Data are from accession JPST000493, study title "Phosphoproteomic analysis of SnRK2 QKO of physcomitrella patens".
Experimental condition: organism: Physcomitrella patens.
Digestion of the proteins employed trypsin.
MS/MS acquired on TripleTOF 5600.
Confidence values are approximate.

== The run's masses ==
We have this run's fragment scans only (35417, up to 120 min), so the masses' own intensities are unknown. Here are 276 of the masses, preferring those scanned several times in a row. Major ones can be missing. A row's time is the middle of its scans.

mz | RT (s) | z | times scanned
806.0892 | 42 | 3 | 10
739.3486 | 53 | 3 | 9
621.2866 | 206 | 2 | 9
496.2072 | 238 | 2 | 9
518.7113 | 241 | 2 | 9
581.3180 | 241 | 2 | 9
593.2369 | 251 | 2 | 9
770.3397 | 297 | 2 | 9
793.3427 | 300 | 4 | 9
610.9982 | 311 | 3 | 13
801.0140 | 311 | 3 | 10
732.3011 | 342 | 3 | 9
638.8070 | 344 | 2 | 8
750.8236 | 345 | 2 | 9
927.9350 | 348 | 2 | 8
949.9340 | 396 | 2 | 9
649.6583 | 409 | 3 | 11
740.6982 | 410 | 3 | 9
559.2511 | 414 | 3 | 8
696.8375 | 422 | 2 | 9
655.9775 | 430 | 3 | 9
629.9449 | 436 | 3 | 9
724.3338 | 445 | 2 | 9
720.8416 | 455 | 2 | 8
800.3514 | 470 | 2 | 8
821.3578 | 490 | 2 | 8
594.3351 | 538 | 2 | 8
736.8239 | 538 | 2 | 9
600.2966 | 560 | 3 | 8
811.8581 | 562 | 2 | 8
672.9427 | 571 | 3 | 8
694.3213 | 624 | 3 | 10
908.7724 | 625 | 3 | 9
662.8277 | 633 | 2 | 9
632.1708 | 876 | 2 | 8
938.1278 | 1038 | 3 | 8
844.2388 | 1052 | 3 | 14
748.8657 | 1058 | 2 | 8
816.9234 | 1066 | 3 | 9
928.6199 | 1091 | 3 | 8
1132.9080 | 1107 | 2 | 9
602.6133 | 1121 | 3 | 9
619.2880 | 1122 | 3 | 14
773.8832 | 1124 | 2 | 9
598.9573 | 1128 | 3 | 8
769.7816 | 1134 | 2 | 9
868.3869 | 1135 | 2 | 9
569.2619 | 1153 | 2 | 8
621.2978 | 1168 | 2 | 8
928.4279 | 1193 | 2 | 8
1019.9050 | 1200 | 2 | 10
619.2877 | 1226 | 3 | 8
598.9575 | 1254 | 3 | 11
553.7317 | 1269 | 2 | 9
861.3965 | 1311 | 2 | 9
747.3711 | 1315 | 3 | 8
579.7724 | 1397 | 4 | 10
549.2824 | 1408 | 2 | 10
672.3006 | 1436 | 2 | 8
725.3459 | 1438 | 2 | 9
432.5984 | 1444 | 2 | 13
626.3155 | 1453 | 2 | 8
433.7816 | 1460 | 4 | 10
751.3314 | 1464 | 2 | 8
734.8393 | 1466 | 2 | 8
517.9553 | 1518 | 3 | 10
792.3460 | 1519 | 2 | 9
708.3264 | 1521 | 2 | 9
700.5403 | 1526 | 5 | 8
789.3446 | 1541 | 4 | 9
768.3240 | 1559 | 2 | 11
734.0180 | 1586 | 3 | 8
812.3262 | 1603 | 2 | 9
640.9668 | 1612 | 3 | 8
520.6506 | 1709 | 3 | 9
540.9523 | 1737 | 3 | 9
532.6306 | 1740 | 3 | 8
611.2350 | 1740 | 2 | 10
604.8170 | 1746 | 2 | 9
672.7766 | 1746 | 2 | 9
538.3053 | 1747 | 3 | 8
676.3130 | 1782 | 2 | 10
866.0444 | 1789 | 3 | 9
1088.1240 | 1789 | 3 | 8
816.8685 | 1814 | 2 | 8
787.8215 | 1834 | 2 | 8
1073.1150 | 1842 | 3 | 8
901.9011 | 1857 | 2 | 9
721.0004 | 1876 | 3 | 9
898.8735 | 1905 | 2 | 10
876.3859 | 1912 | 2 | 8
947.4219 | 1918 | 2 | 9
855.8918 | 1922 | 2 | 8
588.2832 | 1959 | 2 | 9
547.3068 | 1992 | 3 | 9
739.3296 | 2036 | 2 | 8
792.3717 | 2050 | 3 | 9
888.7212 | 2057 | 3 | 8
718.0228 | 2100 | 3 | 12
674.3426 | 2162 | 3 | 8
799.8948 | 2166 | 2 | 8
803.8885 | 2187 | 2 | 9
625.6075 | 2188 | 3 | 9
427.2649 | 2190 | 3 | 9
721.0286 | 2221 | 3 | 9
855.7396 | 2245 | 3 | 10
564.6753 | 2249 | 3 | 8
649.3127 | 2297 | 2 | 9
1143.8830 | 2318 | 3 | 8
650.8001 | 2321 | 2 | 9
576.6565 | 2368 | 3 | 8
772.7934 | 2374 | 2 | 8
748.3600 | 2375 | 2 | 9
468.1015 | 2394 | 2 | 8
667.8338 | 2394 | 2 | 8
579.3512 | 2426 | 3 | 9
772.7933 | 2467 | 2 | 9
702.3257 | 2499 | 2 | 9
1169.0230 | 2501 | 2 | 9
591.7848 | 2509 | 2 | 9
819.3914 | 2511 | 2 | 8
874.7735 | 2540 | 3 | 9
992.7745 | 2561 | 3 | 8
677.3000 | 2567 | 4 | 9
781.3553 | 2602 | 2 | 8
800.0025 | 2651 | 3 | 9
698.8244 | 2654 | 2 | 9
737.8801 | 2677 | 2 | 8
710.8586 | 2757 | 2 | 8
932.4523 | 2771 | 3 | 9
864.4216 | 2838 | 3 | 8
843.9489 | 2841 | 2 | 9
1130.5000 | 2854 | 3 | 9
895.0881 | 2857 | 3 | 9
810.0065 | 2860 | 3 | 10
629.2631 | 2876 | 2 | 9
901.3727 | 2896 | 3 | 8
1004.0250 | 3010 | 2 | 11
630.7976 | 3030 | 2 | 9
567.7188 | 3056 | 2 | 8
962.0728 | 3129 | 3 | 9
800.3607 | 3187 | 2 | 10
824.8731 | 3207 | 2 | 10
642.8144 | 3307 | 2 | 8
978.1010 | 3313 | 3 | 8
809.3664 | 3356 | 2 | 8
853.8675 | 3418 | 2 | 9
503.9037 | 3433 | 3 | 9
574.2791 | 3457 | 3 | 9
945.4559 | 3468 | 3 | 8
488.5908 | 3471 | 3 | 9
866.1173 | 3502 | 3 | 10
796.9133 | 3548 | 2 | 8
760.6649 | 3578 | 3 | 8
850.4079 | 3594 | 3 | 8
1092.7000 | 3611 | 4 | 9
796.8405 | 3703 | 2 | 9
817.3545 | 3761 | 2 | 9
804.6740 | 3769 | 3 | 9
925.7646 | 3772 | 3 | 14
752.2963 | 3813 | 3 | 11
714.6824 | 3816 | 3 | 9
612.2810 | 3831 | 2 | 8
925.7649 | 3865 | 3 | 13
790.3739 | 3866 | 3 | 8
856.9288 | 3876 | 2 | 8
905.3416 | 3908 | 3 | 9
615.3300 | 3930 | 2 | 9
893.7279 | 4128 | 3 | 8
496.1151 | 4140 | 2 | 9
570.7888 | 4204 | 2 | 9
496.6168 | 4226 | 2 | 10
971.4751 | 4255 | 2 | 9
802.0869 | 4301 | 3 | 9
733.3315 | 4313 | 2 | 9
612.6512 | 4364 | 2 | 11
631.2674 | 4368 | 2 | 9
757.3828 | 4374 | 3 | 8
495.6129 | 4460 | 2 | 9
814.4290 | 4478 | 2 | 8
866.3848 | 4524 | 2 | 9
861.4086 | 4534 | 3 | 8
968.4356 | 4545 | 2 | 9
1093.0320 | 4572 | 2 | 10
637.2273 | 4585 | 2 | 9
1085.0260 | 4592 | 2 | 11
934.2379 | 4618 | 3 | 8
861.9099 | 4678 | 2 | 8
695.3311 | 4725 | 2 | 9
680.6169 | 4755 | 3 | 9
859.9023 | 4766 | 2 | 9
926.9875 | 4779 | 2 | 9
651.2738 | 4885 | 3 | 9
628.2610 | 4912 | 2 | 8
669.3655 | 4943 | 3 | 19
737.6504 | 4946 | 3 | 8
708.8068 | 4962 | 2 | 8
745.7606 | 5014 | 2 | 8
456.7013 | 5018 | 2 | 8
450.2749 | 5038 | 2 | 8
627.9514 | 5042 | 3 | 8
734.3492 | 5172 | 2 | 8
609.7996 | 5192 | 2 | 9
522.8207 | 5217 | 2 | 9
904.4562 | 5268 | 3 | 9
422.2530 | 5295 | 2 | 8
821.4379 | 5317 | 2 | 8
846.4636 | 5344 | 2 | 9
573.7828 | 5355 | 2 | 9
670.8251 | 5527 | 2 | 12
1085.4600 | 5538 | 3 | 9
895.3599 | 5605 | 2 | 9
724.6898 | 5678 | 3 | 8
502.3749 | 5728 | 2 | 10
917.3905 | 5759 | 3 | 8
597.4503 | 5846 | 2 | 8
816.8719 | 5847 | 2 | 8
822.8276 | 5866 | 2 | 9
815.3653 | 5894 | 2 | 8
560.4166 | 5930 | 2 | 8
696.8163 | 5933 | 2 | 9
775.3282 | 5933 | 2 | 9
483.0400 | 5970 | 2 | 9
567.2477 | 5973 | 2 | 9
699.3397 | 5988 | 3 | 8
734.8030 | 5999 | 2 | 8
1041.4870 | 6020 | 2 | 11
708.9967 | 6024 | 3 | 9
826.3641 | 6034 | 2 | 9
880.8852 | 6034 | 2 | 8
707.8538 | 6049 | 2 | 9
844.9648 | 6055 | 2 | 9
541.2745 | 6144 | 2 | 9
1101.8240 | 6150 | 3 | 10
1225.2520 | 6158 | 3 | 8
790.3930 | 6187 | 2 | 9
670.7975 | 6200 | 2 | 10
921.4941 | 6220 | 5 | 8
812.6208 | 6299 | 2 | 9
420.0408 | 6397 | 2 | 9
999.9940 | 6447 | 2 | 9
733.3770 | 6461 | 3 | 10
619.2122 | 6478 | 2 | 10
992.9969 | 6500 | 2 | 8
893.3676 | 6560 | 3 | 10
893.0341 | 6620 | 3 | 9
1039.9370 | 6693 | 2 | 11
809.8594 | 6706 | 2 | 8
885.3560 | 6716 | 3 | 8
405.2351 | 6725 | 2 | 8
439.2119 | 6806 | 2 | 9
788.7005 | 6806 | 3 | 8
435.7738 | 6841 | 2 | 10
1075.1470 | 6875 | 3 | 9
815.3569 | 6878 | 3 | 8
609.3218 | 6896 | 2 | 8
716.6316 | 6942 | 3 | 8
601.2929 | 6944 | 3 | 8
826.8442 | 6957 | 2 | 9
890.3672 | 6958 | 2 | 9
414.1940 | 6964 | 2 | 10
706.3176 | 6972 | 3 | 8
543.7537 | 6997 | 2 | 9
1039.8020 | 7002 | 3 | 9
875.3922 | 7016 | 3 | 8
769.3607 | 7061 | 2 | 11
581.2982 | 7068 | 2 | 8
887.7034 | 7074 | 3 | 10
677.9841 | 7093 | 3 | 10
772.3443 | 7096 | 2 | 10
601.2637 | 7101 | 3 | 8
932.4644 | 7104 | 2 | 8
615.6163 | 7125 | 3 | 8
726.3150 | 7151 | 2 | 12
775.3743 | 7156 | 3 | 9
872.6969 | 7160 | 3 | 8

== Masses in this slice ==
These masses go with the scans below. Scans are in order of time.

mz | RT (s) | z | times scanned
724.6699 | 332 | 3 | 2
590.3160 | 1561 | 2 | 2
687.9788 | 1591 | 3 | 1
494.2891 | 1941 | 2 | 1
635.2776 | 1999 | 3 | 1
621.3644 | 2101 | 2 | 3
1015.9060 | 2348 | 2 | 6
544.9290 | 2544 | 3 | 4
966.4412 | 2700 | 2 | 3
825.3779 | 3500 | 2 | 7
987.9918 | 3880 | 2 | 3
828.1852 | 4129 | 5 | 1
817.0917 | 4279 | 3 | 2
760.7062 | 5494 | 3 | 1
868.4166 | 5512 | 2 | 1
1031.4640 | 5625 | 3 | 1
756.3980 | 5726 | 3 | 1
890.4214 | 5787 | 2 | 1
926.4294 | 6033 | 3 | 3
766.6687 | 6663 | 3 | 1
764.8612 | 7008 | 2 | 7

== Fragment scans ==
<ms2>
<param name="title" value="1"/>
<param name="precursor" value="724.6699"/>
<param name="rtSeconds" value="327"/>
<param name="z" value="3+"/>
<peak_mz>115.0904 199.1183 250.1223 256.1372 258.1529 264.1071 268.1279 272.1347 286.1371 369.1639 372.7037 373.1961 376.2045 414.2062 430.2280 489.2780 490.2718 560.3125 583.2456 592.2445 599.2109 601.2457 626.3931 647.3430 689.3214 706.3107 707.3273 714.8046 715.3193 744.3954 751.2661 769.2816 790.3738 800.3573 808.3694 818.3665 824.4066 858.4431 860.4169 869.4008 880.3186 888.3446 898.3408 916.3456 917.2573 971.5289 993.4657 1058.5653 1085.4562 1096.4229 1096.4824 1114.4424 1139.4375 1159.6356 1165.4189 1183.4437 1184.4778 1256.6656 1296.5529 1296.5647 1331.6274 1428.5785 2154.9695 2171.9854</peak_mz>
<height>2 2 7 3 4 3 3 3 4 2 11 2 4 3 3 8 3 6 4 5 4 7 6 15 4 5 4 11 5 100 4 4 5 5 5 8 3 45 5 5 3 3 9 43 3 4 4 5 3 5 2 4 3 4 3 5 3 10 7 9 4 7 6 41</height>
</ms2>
Marked peaks: 489.2780 (y4), 560.3125 (y5), 647.3430 (y6), 744.3954 (y7), 372.7037 (y7++), 858.4431 (y8), 971.5289 (y9), 1058.5653 (y10), 1256.6656 (y12), 258.1529 (b2), 599.2109 (b5), 916.3456 (b8), 1114.4424 (b10), 601.2457 (b11++), 1428.5785 (b13), 714.8046 (b13++), 272.1347 (y2-NH3), 414.2062 (b4-H3PO4), 689.3214 (b7-H3PO4), 769.2816 (b7-H2O), 818.3665 (b8-H3PO4), 898.3408 (b8-H2O), 1096.4229 (b10-H2O), 1183.4437 (b11-H2O), 592.2445 (b11-H2O++), 1296.5529 (b12-H2O), 888.3446 (a8), 2171.9854 (prec)
Call: TRS[+79.9663]SSSTEPTSLNPSALSNR (possible) / TRSS[+79.9663]SSTEPTSLNPSALSNR (unlikely) / TRSSS[+79.9663]STEPTSLNPSALSNR (unlikely) / TRSSSS[+79.9663]TEPTSLNPSALSNR (unlikely)
Localization is not certain.

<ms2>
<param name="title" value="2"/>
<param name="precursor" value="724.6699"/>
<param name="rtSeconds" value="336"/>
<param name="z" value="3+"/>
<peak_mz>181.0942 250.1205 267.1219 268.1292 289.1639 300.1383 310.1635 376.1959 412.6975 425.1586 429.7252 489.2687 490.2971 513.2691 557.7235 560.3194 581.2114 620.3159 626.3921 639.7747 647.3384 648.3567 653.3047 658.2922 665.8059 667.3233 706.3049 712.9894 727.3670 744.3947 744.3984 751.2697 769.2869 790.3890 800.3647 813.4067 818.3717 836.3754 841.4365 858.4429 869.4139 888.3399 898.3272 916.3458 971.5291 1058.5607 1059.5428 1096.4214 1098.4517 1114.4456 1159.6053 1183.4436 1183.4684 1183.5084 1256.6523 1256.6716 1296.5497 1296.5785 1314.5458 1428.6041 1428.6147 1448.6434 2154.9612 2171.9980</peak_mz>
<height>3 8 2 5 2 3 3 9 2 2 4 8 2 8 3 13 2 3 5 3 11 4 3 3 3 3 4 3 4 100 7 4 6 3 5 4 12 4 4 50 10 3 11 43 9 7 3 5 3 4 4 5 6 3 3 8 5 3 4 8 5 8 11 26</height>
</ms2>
Marked peaks: 289.1639 (y2), 376.1959 (y3), 489.2687 (y4), 560.3194 (y5), 647.3384 (y6), 744.3984 (y7), 858.4429 (y8), 429.7252 (y8++), 971.5291 (y9), 1058.5607 (y10), 1159.6053 (y11), 1256.6523 (y12), 425.1586 (b3), 916.3458 (b8), 1114.4456 (b10), 557.7235 (b10++), 1314.5458 (b12), 1428.6041 (b13), 727.3670 (y7-NH3), 620.3159 (y12-NH3++), 581.2114 (b5-H2O), 769.2869 (b7-H2O), 818.3717 (b8-H3PO4), 898.3272 (b8-H2O), 1096.4214 (b10-H2O), 1183.4684 (b11-H2O), 1296.5497 (b12-H2O), 665.8059 (b13-H3PO4++), 2171.9980 (prec), 513.2691 (int(PTSLN))
Call: TRS[+79.9663]SSSTEPTSLNPSALSNR (possible) / T[+79.9663]RSSSSTEPTSLNPSALSNR (unlikely) / TRSS[+79.9663]SSTEPTSLNPSALSNR (unlikely) / TRSSS[+79.9663]STEPTSLNPSALSNR (unlikely)
Localization is not certain.

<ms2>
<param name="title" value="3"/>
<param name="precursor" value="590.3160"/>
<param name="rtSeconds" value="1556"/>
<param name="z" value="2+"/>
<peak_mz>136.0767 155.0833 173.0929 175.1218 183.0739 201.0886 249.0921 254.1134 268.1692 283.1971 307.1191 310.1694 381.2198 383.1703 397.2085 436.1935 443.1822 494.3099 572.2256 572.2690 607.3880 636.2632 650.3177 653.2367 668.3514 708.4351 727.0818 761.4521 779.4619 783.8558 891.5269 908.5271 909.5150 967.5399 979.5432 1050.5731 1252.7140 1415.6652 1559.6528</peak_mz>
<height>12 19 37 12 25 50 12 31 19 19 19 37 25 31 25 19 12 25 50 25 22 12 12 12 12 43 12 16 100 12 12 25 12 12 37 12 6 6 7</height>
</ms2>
Marked peaks: 381.2198 (y3), 494.3099 (y4), 607.3880 (y5), 708.4351 (y6), 779.4619 (y7), 908.5271 (y8), 979.5432 (y9), 1050.5731 (y10), 201.0886 (b2), 761.4521 (y7-H2O), 183.0739 (b2-H2O), 254.1134 (b3-H2O), 173.0929 (a2), 136.0767 (immonium Y)
Call: EAAEATLLAYK (confident)

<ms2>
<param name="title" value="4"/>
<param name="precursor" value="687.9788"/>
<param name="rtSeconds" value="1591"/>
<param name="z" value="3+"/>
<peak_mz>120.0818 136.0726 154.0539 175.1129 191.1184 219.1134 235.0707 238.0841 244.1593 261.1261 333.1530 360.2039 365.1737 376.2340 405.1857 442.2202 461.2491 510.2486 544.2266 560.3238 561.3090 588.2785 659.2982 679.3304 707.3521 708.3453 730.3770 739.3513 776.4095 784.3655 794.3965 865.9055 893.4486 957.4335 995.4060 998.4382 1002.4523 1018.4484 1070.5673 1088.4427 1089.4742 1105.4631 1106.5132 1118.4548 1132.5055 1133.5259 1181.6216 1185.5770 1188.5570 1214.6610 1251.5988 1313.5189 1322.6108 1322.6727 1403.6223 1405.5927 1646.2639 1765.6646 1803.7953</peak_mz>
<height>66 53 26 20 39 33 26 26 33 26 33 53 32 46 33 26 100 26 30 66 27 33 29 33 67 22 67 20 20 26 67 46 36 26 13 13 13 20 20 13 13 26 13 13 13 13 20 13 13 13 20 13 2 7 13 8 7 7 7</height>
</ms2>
Marked peaks: 360.2039 (y3), 461.2491 (y4), 560.3238 (y5), 707.3521 (y6), 794.3965 (y7), 957.4335 (y8), 1403.6223 (y12), 219.1134 (b2), 333.1530 (b3), 1105.4631 (b10), 893.4486 (y8-CH4SO), 1088.4427 (b10-NH3), 191.1184 (a2), 120.0818 (immonium F)
Call: AFNPTQSEETYSM[+15.9949]VTANR (confident)

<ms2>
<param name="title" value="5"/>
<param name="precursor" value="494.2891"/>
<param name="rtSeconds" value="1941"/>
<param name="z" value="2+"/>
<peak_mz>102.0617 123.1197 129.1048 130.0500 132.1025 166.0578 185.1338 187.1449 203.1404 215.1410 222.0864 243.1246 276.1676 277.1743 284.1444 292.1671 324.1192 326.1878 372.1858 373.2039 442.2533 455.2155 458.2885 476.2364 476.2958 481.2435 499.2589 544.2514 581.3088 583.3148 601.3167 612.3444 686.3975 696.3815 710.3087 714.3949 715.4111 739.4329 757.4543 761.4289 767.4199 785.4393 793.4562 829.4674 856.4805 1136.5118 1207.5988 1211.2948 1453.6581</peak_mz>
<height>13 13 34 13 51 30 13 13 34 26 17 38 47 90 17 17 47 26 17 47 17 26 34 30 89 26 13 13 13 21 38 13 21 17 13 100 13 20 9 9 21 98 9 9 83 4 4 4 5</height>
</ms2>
Marked peaks: 132.1025 (y1), 203.1404 (y2), 601.3167 (b5), 714.3949 (b6), 785.4393 (b7), 856.4805 (b8), 583.3148 (b5-H2O), 696.3815 (b6-H2O), 767.4199 (b7-H2O)
Call: KLEETIAAL (confident)

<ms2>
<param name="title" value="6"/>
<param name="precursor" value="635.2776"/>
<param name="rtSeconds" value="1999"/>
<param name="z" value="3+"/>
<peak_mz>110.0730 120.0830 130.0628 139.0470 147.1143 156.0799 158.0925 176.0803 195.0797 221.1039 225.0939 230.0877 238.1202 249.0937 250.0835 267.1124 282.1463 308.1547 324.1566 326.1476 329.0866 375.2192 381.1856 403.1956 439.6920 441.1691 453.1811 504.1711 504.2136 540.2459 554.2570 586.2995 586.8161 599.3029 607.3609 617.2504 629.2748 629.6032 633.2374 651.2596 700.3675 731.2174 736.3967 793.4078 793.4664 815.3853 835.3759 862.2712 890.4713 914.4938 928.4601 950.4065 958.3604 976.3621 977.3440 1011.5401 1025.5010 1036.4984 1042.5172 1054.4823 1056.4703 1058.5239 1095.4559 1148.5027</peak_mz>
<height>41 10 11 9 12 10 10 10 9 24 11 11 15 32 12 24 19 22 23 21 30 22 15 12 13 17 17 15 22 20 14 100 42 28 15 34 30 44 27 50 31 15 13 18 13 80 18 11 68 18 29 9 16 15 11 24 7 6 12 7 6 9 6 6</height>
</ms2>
Marked peaks: 147.1143 (y1), 375.2192 (y3), 599.3029 (y5), 700.3675 (y6), 815.3853 (y7), 928.4601 (y8), 1042.5172 (y9), 267.1124 (b2), 453.1811 (b3), 976.3621 (b7), 1025.5010 (y9-NH3), 249.0937 (b2-H2O), 651.2596 (b5-H3PO4), 731.2174 (b5-H2O), 958.3604 (b7-H2O), 439.6920 (b7-H3PO4++), 629.2748 (prec-H2O+++), 629.6032 (prec-NH3+++), 326.1476 (int(TSH)), 441.1691 (int(DTSH)), 110.0730 (immonium H)
Call: EHWS[+79.9663]ELNLDTSHVEK (confident)

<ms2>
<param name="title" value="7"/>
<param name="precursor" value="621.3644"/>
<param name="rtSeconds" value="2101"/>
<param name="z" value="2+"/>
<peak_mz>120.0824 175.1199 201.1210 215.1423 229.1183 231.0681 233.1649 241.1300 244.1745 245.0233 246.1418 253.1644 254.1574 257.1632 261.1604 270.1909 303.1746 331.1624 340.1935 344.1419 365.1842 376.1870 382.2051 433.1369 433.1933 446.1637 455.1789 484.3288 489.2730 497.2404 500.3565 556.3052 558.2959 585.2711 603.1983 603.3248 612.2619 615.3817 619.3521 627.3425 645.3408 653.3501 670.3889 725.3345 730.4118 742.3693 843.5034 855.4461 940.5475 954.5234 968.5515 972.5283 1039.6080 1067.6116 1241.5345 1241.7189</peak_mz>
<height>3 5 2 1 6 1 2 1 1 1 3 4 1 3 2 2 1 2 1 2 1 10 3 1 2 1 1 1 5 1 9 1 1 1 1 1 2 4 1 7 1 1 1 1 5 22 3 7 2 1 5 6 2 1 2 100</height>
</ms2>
Marked peaks: 175.1199 (y1), 500.3565 (y4), 615.3817 (y5), 730.4118 (y6), 843.5034 (y7), 972.5283 (y8), 270.1909 (b2), 627.3425 (b5), 742.3693 (b6), 855.4461 (b7), 968.5515 (b8), 1067.6116 (b9), 257.1632 (y2-NH3), 954.5234 (y8-H2O), 556.3052 (y9-NH3++), 253.1644 (b2-NH3), 382.2051 (b3-NH3), 725.3345 (b6-NH3), 940.5475 (a8), 1039.6080 (a9), 1241.7189 (prec)
Call: LREIDDLIVR (confident)

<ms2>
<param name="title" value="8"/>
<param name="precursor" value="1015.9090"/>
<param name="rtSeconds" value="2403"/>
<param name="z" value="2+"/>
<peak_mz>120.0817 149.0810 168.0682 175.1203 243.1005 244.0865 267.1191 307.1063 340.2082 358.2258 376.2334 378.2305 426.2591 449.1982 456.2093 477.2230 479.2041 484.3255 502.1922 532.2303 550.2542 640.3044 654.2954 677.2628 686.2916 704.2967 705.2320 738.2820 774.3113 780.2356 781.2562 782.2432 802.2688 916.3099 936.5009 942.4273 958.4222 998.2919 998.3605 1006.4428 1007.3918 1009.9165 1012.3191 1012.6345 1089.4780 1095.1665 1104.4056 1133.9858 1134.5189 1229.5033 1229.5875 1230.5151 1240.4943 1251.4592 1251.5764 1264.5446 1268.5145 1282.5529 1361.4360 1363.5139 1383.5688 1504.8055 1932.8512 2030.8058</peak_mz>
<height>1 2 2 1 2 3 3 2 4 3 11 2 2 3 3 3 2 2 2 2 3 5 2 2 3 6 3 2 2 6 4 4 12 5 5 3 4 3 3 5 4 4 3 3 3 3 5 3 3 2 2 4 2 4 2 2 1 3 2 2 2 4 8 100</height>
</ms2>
Marked peaks: 175.1203 (y1), 705.2320 (y5), 802.2688 (y6), 916.3099 (y7), 1104.4056 (y9), 1251.4592 (y10), 449.1982 (b4), 550.2542 (b5), 704.2967 (y6-H3PO4), 738.2820 (y6-CH4SO), 1006.4428 (y9-H3PO4), 1282.5529 (y11-H3PO4), 1363.5139 (y11-NH3), 1383.5688 (y12-H3PO4), 532.2303 (b5-H2O), 1007.3918 (prec-NH3++), 2030.8058 (prec), 120.0817 (immonium F)
Call: YGLDTTEFTSNPSES[+79.9663]M[+15.9949]R (possible) / YGLDTTEFTSNPS[+79.9663]ESM[+15.9949]R (unlikely)
Localization is not certain.

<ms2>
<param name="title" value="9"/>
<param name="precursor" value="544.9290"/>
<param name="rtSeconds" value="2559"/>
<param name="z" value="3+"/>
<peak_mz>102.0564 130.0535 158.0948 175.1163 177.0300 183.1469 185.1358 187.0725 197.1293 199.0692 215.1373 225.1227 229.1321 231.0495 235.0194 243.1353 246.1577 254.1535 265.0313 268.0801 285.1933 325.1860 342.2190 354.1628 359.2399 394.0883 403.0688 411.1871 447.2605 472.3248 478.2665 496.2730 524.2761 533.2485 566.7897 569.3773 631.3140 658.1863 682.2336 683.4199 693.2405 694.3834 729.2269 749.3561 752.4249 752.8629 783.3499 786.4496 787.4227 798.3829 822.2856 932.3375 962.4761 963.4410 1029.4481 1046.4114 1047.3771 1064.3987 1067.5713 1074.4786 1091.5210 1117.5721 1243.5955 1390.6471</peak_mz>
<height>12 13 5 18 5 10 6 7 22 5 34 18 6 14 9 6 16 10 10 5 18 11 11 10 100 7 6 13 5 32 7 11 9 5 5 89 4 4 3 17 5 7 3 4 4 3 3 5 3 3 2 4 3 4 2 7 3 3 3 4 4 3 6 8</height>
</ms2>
Marked peaks: 175.1163 (y1), 246.1577 (y2), 359.2399 (y3), 472.3248 (y4), 569.3773 (y5), 285.1933 (y5++), 683.4199 (y6), 342.2190 (y6++), 631.3140 (y9++), 1390.6471 (y10), 243.1353 (b2), 1064.3987 (b7), 158.0948 (y1-NH3), 229.1321 (y2-NH3), 1074.4786 (y7-NH3), 225.1227 (b2-H2O), 354.1628 (b3-H2O), 411.1871 (b4-H2O), 524.2761 (b5-H2O), 932.3375 (b6-H2O), 1046.4114 (b7-H2O), 1047.3771 (b7-NH3), 102.0564 (a1), 215.1373 (a2), 187.0725 (int(EG)), 325.1860 (int(NPI))
Call: ELEGIC[+305.0682]NPIIAR (probable)

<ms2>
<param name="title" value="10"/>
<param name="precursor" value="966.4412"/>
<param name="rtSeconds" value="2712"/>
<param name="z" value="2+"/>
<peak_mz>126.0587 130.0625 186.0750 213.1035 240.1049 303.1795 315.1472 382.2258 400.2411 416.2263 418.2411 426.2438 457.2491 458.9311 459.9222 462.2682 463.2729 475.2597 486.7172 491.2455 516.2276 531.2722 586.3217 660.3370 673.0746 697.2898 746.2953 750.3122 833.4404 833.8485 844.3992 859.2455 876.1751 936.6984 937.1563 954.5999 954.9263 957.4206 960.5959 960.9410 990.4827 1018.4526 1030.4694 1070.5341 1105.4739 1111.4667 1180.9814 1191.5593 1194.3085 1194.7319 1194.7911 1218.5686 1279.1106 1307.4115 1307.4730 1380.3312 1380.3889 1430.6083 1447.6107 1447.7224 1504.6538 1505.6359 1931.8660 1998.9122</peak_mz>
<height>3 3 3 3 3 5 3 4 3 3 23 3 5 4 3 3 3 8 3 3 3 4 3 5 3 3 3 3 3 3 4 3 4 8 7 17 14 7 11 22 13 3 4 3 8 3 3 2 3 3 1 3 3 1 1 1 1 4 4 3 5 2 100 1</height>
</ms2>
Marked peaks: nothing assigned
Call: no reliable match

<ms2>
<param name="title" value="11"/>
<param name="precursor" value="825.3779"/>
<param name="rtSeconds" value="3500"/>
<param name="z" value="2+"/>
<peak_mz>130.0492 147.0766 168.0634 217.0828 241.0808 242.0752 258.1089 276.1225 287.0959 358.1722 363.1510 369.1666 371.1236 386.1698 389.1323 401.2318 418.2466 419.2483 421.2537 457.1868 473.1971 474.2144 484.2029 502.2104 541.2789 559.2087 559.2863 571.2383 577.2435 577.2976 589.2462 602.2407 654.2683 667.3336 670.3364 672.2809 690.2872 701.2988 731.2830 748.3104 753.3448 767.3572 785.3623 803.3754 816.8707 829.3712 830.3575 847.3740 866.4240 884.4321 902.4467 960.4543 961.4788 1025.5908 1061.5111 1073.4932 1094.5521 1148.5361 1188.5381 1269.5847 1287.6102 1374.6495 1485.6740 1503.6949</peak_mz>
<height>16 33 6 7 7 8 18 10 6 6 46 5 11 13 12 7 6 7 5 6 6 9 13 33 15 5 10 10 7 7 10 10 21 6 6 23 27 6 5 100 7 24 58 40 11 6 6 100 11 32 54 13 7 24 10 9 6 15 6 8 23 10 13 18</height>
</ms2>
Marked peaks: nothing assigned
Call: unassigned

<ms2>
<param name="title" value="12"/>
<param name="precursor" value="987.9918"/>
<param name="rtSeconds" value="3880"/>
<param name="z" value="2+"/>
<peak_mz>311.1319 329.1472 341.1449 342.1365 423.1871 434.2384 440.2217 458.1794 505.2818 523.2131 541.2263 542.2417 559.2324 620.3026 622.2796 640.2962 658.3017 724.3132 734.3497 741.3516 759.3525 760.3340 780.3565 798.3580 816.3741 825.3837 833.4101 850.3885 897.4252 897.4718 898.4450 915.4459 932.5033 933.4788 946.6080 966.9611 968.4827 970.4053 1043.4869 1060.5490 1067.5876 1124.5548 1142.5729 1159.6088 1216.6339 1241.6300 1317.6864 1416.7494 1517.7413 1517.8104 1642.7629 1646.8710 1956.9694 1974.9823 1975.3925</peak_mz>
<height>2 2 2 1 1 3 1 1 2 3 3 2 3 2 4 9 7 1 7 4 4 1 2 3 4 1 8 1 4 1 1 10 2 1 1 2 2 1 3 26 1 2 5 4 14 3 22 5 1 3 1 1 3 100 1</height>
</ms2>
Marked peaks: nothing assigned
Call: no reliable match

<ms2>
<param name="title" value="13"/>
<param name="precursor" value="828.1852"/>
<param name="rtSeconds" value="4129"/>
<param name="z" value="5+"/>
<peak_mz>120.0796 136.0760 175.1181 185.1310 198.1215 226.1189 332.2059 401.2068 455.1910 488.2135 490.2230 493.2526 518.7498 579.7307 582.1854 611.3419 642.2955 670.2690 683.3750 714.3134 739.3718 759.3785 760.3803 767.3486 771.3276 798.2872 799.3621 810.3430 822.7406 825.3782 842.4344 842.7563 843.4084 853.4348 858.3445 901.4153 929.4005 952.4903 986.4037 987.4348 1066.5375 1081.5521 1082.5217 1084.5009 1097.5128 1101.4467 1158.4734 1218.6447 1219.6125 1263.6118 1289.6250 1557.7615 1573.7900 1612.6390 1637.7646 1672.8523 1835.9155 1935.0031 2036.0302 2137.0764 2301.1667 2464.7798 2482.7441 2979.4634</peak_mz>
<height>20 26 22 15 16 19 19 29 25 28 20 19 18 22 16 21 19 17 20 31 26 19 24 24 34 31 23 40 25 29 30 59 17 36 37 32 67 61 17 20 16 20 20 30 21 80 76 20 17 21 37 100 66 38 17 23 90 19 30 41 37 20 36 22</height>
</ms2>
Marked peaks: 175.1181 (y1), 739.3718 (y6), 853.4348 (y7), 952.4903 (y8), 1081.5521 (y9), 1289.6250 (y11), 1573.7900 (y14), 1672.8523 (y15), 1835.9155 (y16), 1935.0031 (y17), 2036.0302 (y18), 2137.0764 (y19), 842.4344 (y22+++), 2979.4634 (y26), 488.2135 (b4), 714.3134 (b6), 771.3276 (b7), 858.3445 (b8), 929.4005 (b9), 986.4037 (b10), 1101.4467 (b11), 1158.4734 (b12), 579.7307 (b12++), 1612.6390 (b16), 226.1189 (int(PQ)), 455.1910 (int(PENN)), 136.0760 (immonium Y)
Call: SEDRPEGSAGDGPENNPQYTTVYVGNLAHEVNQGELHR (confident)

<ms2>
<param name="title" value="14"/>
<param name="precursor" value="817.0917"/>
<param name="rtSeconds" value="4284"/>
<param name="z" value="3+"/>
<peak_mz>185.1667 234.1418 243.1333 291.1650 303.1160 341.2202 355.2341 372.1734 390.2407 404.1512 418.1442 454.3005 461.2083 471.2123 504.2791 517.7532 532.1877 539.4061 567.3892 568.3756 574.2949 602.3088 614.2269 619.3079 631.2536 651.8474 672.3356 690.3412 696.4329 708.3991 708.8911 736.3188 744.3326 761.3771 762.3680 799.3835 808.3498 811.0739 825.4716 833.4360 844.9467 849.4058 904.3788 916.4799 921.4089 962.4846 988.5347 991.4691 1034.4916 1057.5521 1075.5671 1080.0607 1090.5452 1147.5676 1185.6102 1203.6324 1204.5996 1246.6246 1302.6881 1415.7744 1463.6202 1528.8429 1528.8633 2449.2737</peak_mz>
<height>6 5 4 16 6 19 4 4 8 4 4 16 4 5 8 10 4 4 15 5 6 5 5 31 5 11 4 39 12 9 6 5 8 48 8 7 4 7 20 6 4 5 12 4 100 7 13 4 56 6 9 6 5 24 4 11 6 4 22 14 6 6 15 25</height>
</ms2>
Marked peaks: 234.1418 (y2), 291.1650 (y3), 390.2407 (y4), 504.2791 (y5), 619.3079 (y6), 690.3412 (y7), 761.3771 (y8), 921.4089 (y9), 461.2083 (y9++), 1034.4916 (y10), 517.7532 (y10++), 1147.5676 (y11), 574.2949 (y11++), 1246.6246 (y12), 341.2202 (b3), 454.3005 (b4), 567.3892 (b5), 696.4329 (b6), 825.4716 (b7), 988.5347 (b8), 1075.5671 (b9), 1203.6324 (b10), 1302.6881 (b11), 1415.7744 (b12), 1528.8633 (b13), 672.3356 (y7-H2O), 904.3788 (y9-NH3), 1057.5521 (b9-H2O), 1185.6102 (b10-H2O), 185.1667 (a2), 811.0739 (prec-H2O+++), 2449.2737 (prec), 243.1333 (int(LE)), 355.2341 (int(QLL)), 372.1734 (int(LEE))
Call: LVQLLEEYSQVLIC[+57.0215]AADNVGSK (confident)

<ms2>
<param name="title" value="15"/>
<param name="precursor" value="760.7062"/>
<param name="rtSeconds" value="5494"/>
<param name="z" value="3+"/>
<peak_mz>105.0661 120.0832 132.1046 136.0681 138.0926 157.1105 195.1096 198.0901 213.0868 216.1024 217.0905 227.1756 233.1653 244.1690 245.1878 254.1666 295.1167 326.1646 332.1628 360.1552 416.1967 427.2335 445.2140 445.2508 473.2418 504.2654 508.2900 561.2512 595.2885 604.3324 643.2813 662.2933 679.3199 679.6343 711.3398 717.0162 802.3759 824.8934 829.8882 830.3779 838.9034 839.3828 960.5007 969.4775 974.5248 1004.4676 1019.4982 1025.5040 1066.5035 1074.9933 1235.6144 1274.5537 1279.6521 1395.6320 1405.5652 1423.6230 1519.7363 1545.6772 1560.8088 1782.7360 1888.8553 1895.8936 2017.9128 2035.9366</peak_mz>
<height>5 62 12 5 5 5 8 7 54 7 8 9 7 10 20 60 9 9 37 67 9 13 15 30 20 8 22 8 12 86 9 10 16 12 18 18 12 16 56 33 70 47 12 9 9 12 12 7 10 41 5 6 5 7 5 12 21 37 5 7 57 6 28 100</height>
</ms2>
Marked peaks: 245.1878 (y2), 604.3324 (y5), 445.2140 (b8++), 838.9034 (b16++), 1888.8553 (b18), 2035.9366 (b19), 1074.9933 (b20++), 227.1756 (y2-H2O), 508.2900 (b5-H3PO4), 1545.6772 (b15-H2O), 829.8882 (b16-H2O++), 830.3779 (b16-NH3++), 2017.9128 (b19-H2O), 969.4775 (b19-H3PO4++), 1066.5035 (b20-NH3++), 213.0868 (int(PD)), 360.1552 (int(PDF)), 473.2418 (int(IPDF)), 120.0832 (immonium F)
Call: RPGKS[+79.9663]PVSNSQNSGSIPDFLL (possible) / RPGKSPVSNSQNS[+79.9663]GSIPDFLL (unlikely) / RPGKSPVS[+79.9663]NSQNSGSIPDFLL (unlikely) / RPGKSPVSNS[+79.9663]QNSGSIPDFLL (unlikely)
Localization is not certain.

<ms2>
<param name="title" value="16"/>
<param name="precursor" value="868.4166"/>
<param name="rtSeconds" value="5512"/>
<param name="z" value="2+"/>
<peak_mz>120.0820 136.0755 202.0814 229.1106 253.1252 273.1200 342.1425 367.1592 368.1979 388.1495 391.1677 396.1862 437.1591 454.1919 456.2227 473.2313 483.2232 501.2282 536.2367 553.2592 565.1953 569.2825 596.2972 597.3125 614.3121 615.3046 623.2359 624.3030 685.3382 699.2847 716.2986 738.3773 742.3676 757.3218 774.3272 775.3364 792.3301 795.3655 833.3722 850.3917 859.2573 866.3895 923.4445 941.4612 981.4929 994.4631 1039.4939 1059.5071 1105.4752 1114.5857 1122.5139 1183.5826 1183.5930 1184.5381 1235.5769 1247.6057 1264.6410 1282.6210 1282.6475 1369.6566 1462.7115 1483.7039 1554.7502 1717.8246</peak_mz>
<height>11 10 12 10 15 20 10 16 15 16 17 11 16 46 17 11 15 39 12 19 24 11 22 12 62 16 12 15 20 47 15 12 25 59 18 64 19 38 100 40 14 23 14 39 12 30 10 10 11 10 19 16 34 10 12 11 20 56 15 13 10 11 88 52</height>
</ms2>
Marked peaks: 367.1592 (y3), 454.1919 (y4), 553.2592 (y5), 624.3030 (y6), 795.3655 (y8), 866.3895 (y9), 994.4631 (y10), 1122.5139 (y11), 1235.5769 (y12), 1462.7115 (y15), 388.1495 (b5), 501.2282 (b6), 614.3121 (b7), 742.3676 (b8), 941.4612 (b10), 1183.5826 (b13), 1282.6475 (b14), 1369.6566 (b15), 1483.7039 (b16), 1554.7502 (b17), 437.1591 (y4-NH3), 536.2367 (y5-NH3), 1105.4752 (y11-NH3), 483.2232 (b6-H2O), 596.2972 (b7-H2O), 923.4445 (b10-H2O), 1264.6410 (b14-H2O), 473.2313 (a6), 202.0814 (int(SN)), 273.1200 (int(SNA)), 136.0755 (immonium Y)
Call: DSAGGLLQQAGNAVSNAY (confident)

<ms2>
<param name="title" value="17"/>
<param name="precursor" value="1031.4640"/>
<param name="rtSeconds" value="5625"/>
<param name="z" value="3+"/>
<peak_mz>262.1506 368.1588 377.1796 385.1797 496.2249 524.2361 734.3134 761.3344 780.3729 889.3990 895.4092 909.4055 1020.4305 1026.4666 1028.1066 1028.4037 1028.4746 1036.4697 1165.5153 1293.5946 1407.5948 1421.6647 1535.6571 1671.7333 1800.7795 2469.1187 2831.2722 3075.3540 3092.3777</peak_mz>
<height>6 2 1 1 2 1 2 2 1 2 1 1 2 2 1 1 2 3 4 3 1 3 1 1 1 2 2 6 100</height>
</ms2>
Marked peaks: 262.1506 (y2), 377.1796 (y3), 524.2361 (y4), 780.3729 (y6), 1671.7333 (y13), 2469.1187 (y19), 368.1588 (b3), 496.2249 (b4), 761.3344 (b6), 889.3990 (b7), 1036.4697 (b8), 1165.5153 (b9), 1535.6571 (b12), 1800.7795 (b14), 2831.2722 (b22), 1020.4305 (b16-NH3++), 1407.5948 (b22-NH3++), 3092.3777 (prec)
Call: [-17.0265]-QQQQQHQFEQQNHQQQQQQQFDSR (confident)

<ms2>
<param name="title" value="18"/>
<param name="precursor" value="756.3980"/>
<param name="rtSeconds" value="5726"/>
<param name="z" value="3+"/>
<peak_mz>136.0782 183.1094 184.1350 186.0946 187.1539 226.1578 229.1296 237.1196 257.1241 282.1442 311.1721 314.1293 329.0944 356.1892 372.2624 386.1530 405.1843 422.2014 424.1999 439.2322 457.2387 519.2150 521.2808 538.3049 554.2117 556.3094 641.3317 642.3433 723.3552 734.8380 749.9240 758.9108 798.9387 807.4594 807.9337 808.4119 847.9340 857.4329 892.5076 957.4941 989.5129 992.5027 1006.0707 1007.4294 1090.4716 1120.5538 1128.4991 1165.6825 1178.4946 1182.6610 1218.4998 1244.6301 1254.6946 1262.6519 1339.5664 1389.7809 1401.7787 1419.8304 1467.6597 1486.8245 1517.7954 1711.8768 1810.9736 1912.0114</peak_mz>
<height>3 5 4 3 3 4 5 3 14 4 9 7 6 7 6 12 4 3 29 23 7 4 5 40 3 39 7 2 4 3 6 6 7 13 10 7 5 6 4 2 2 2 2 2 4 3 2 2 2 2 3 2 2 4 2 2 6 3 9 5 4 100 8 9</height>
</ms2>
Marked peaks: 372.2624 (y3), 723.3552 (y6), 1262.6519 (y12), 1517.7954 (y15), 1711.8768 (y17), 1810.9736 (y18), 1912.0114 (y19), 257.1241 (b3), 356.1892 (b4), 457.2387 (b5), 556.3094 (b6), 1244.6301 (y12-H2O), 807.4594 (y17-H3PO4++), 847.9340 (y17-NH3++), 439.2322 (b5-H2O), 538.3049 (b6-H2O), 229.1296 (a3), 282.1442 (int(PPS)), 311.1721 (int(APAA))
Call: AGQVTVPPPSAPAAATKPSS[+79.9663]PKK (likely) / AGQVTVPPPSAPAAATKPS[+79.9663]SPKK (unlikely)
Localization is not certain.

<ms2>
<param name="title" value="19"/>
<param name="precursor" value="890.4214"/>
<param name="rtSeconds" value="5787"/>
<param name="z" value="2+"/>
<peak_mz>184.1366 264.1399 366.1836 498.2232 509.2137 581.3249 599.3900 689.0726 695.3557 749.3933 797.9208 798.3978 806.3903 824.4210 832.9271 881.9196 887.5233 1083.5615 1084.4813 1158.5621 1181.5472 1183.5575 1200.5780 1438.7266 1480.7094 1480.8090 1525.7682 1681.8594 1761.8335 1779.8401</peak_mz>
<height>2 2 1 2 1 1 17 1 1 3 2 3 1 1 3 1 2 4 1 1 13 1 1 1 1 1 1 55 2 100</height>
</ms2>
Marked peaks: 498.2232 (y3), 581.3249 (b6), 824.4210 (b8), 1183.5575 (b12), 1480.7094 (y13-H2O), 749.3933 (y14-H3PO4++), 797.9208 (y15-H3PO4++), 806.3903 (b8-H2O), 881.9196 (prec-NH3++), 1779.8401 (prec)
Call: SPPSIVNESSGQVS[+79.9663]RR (probable)

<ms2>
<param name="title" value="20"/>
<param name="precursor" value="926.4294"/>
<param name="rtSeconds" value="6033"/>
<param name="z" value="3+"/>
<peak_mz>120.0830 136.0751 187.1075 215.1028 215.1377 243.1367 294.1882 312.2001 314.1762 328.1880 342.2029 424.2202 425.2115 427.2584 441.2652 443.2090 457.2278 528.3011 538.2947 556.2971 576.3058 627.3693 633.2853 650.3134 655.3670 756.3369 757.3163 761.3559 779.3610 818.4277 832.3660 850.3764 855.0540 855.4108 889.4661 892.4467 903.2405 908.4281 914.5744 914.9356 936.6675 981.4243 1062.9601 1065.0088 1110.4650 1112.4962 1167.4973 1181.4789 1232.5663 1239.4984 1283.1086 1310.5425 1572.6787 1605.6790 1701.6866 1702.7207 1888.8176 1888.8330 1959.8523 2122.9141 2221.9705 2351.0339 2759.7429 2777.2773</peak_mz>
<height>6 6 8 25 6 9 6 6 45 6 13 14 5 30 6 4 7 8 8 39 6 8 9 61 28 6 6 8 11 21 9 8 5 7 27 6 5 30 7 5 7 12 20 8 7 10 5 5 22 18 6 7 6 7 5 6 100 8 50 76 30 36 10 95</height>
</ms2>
Marked peaks: 424.2202 (y3), 650.3134 (y5), 779.3610 (y6), 892.4467 (y7), 1605.6790 (y13), 1888.8176 (y15), 1959.8523 (y16), 2122.9141 (y17), 2221.9705 (y18), 2351.0339 (y19), 1232.5663 (y20++), 215.1028 (b2), 314.1762 (b3), 427.2584 (b4), 556.2971 (b5), 655.3670 (b6), 818.4277 (b7), 889.4661 (b8), 633.2853 (y5-NH3), 761.3559 (y6-H2O), 1167.4973 (y19-NH3++), 538.2947 (b5-H2O), 187.1075 (a2), 528.3011 (a5), 627.3693 (a6), 2777.2773 (prec), 215.1377 (int(LE-CO)), 243.1367 (int(LE)), 342.2029 (int(VLE)), 136.0751 (immonium Y)
Call: DVVLEVYAPWC[+57.0215]GHC[+57.0215]QALEPEYNK (confident)

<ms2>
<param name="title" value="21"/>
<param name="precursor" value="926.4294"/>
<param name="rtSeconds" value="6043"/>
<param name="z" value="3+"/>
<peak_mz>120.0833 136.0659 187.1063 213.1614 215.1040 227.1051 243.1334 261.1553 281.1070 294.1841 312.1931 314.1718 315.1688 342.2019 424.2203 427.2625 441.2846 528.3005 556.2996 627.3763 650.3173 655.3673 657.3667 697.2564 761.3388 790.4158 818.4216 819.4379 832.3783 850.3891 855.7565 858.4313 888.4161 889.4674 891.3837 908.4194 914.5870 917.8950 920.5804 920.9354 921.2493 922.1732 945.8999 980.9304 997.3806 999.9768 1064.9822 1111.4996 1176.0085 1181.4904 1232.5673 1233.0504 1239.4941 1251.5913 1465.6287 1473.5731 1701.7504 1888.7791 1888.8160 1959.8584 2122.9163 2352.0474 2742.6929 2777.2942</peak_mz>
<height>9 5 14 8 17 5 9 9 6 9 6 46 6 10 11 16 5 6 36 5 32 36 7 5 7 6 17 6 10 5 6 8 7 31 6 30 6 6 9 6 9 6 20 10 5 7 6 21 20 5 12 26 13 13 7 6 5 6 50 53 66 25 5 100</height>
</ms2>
The same precursor as scan 20 and at about the same time. Shared peaks include scan 20's b7, b8, y3, y5, y15, y16, y17 and y20++.
Marked peaks: 261.1553 (y2), 424.2203 (y3), 650.3173 (y5), 1888.8160 (y15), 1959.8584 (y16), 2122.9163 (y17), 1111.4996 (y18++), 1176.0085 (y19++), 1232.5673 (y20++), 215.1040 (b2), 314.1718 (b3), 427.2625 (b4), 556.2996 (b5), 655.3673 (b6), 818.4216 (b7), 889.4674 (b8), 999.9768 (b17++), 761.3388 (y6-H2O), 187.1063 (a2), 528.3005 (a5), 627.3763 (a6), 2777.2942 (prec), 213.1614 (int(VL)), 227.1051 (int(EP)), 243.1334 (int(LE)), 342.2019 (int(VLE))
Call: DVVLEVYAPWC[+57.0215]GHC[+57.0215]QALEPEYNK (confident)

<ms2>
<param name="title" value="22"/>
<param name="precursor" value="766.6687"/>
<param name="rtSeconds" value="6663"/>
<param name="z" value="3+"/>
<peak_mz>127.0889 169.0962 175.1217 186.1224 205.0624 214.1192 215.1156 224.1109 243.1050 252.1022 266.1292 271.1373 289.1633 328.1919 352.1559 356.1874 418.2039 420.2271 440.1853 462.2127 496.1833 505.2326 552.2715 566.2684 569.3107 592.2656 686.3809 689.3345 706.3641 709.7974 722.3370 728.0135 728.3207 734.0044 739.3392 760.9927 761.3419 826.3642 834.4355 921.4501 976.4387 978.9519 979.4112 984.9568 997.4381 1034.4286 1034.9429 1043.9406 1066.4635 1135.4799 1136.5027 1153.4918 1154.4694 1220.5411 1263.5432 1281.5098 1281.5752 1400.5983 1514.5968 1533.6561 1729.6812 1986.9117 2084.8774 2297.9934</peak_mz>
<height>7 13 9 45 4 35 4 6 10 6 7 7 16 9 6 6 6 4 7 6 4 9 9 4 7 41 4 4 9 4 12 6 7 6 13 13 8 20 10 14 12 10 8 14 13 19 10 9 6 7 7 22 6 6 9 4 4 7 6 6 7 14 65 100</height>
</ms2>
Marked peaks: 175.1217 (y1), 289.1633 (y2), 418.2039 (y3), 505.2326 (y4), 592.2656 (y5), 739.3392 (y6), 826.3642 (y7), 997.4381 (y9), 1729.6812 (y15), 2084.8774 (y19), 214.1192 (b2), 271.1373 (b3), 569.3107 (b6), 979.4112 (y9-H2O), 1066.4635 (y10-H3PO4), 1153.4918 (y11-H3PO4), 709.7974 (y13-H3PO4++), 1986.9117 (y19-H3PO4), 1034.4286 (y19-NH3++), 552.2715 (b6-NH3), 186.1224 (a2), 734.0044 (prec-H3PO4+++), 760.9927 (prec-NH3+++), 2297.9934 (prec)
Call: NVGANIVNHQSS[+79.9663]GNSFSSENR (likely) / NVGANIVNHQS[+79.9663]SGNSFSSENR (unlikely)
Localization is not certain.

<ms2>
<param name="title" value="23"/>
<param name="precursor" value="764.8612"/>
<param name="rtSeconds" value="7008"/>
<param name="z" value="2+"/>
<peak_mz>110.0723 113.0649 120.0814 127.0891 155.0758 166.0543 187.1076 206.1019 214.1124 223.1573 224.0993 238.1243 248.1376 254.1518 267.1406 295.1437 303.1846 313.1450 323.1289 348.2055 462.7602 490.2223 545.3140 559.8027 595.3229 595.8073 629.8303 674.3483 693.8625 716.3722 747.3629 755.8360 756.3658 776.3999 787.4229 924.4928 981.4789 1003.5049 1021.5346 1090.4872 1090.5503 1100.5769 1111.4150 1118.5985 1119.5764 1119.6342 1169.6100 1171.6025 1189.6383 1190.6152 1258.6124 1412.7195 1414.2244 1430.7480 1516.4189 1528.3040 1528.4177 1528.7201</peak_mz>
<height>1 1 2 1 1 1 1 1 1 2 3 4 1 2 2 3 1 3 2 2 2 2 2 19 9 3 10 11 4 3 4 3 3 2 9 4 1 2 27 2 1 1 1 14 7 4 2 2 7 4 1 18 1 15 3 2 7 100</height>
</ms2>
Marked peaks: 545.3140 (y4), 674.3483 (y5), 787.4229 (y6), 924.4928 (y7), 1021.5346 (y8), 1118.5985 (y9), 559.8027 (y9++), 1189.6383 (y10), 595.3229 (y10++), 1100.5769 (y9-H2O), 629.8303 (y11-H3PO4++), 1528.7201 (prec), 348.2055 (int(PHL)), 110.0723 (immonium H)
Call: ATS[+79.9663]APPHLEELQR (probable)

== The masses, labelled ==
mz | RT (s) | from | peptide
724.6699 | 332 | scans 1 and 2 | TRS[+79.9663]SSSTEPTSLNPSALSNR (site uncertain)
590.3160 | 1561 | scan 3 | EAAEATLLAYK
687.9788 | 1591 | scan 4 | AFNPTQSEETYSM[+15.9949]VTANR
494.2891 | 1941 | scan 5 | KLEETIAAL
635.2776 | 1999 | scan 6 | EHWS[+79.9663]ELNLDTSHVEK
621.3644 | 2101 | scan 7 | LREIDDLIVR
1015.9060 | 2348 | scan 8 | YGLDTTEFTSNPSES[+79.9663]M[+15.9949]R (site uncertain)
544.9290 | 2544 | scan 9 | ELEGIC[+305.0682]NPIIAR
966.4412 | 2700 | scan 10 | unknown
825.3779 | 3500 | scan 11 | unknown
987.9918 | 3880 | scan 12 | unknown
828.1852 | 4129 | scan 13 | SEDRPEGSAGDGPENNPQYTTVYVGNLAHEVNQGELHR
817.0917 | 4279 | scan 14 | LVQLLEEYSQVLIC[+57.0215]AADNVGSK
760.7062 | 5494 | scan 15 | RPGKS[+79.9663]PVSNSQNSGSIPDFLL (site uncertain)
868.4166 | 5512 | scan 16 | DSAGGLLQQAGNAVSNAY
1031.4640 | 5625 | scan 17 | [-17.0265]-QQQQQHQFEQQNHQQQQQQQFDSR
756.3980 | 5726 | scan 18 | AGQVTVPPPSAPAAATKPSS[+79.9663]PKK (site uncertain)
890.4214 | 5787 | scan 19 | SPPSIVNESSGQVS[+79.9663]RR
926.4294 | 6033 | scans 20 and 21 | DVVLEVYAPWC[+57.0215]GHC[+57.0215]QALEPEYNK
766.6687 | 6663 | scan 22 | NVGANIVNHQSS[+79.9663]GNSFSSENR (site uncertain)
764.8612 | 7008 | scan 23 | ATS[+79.9663]APPHLEELQR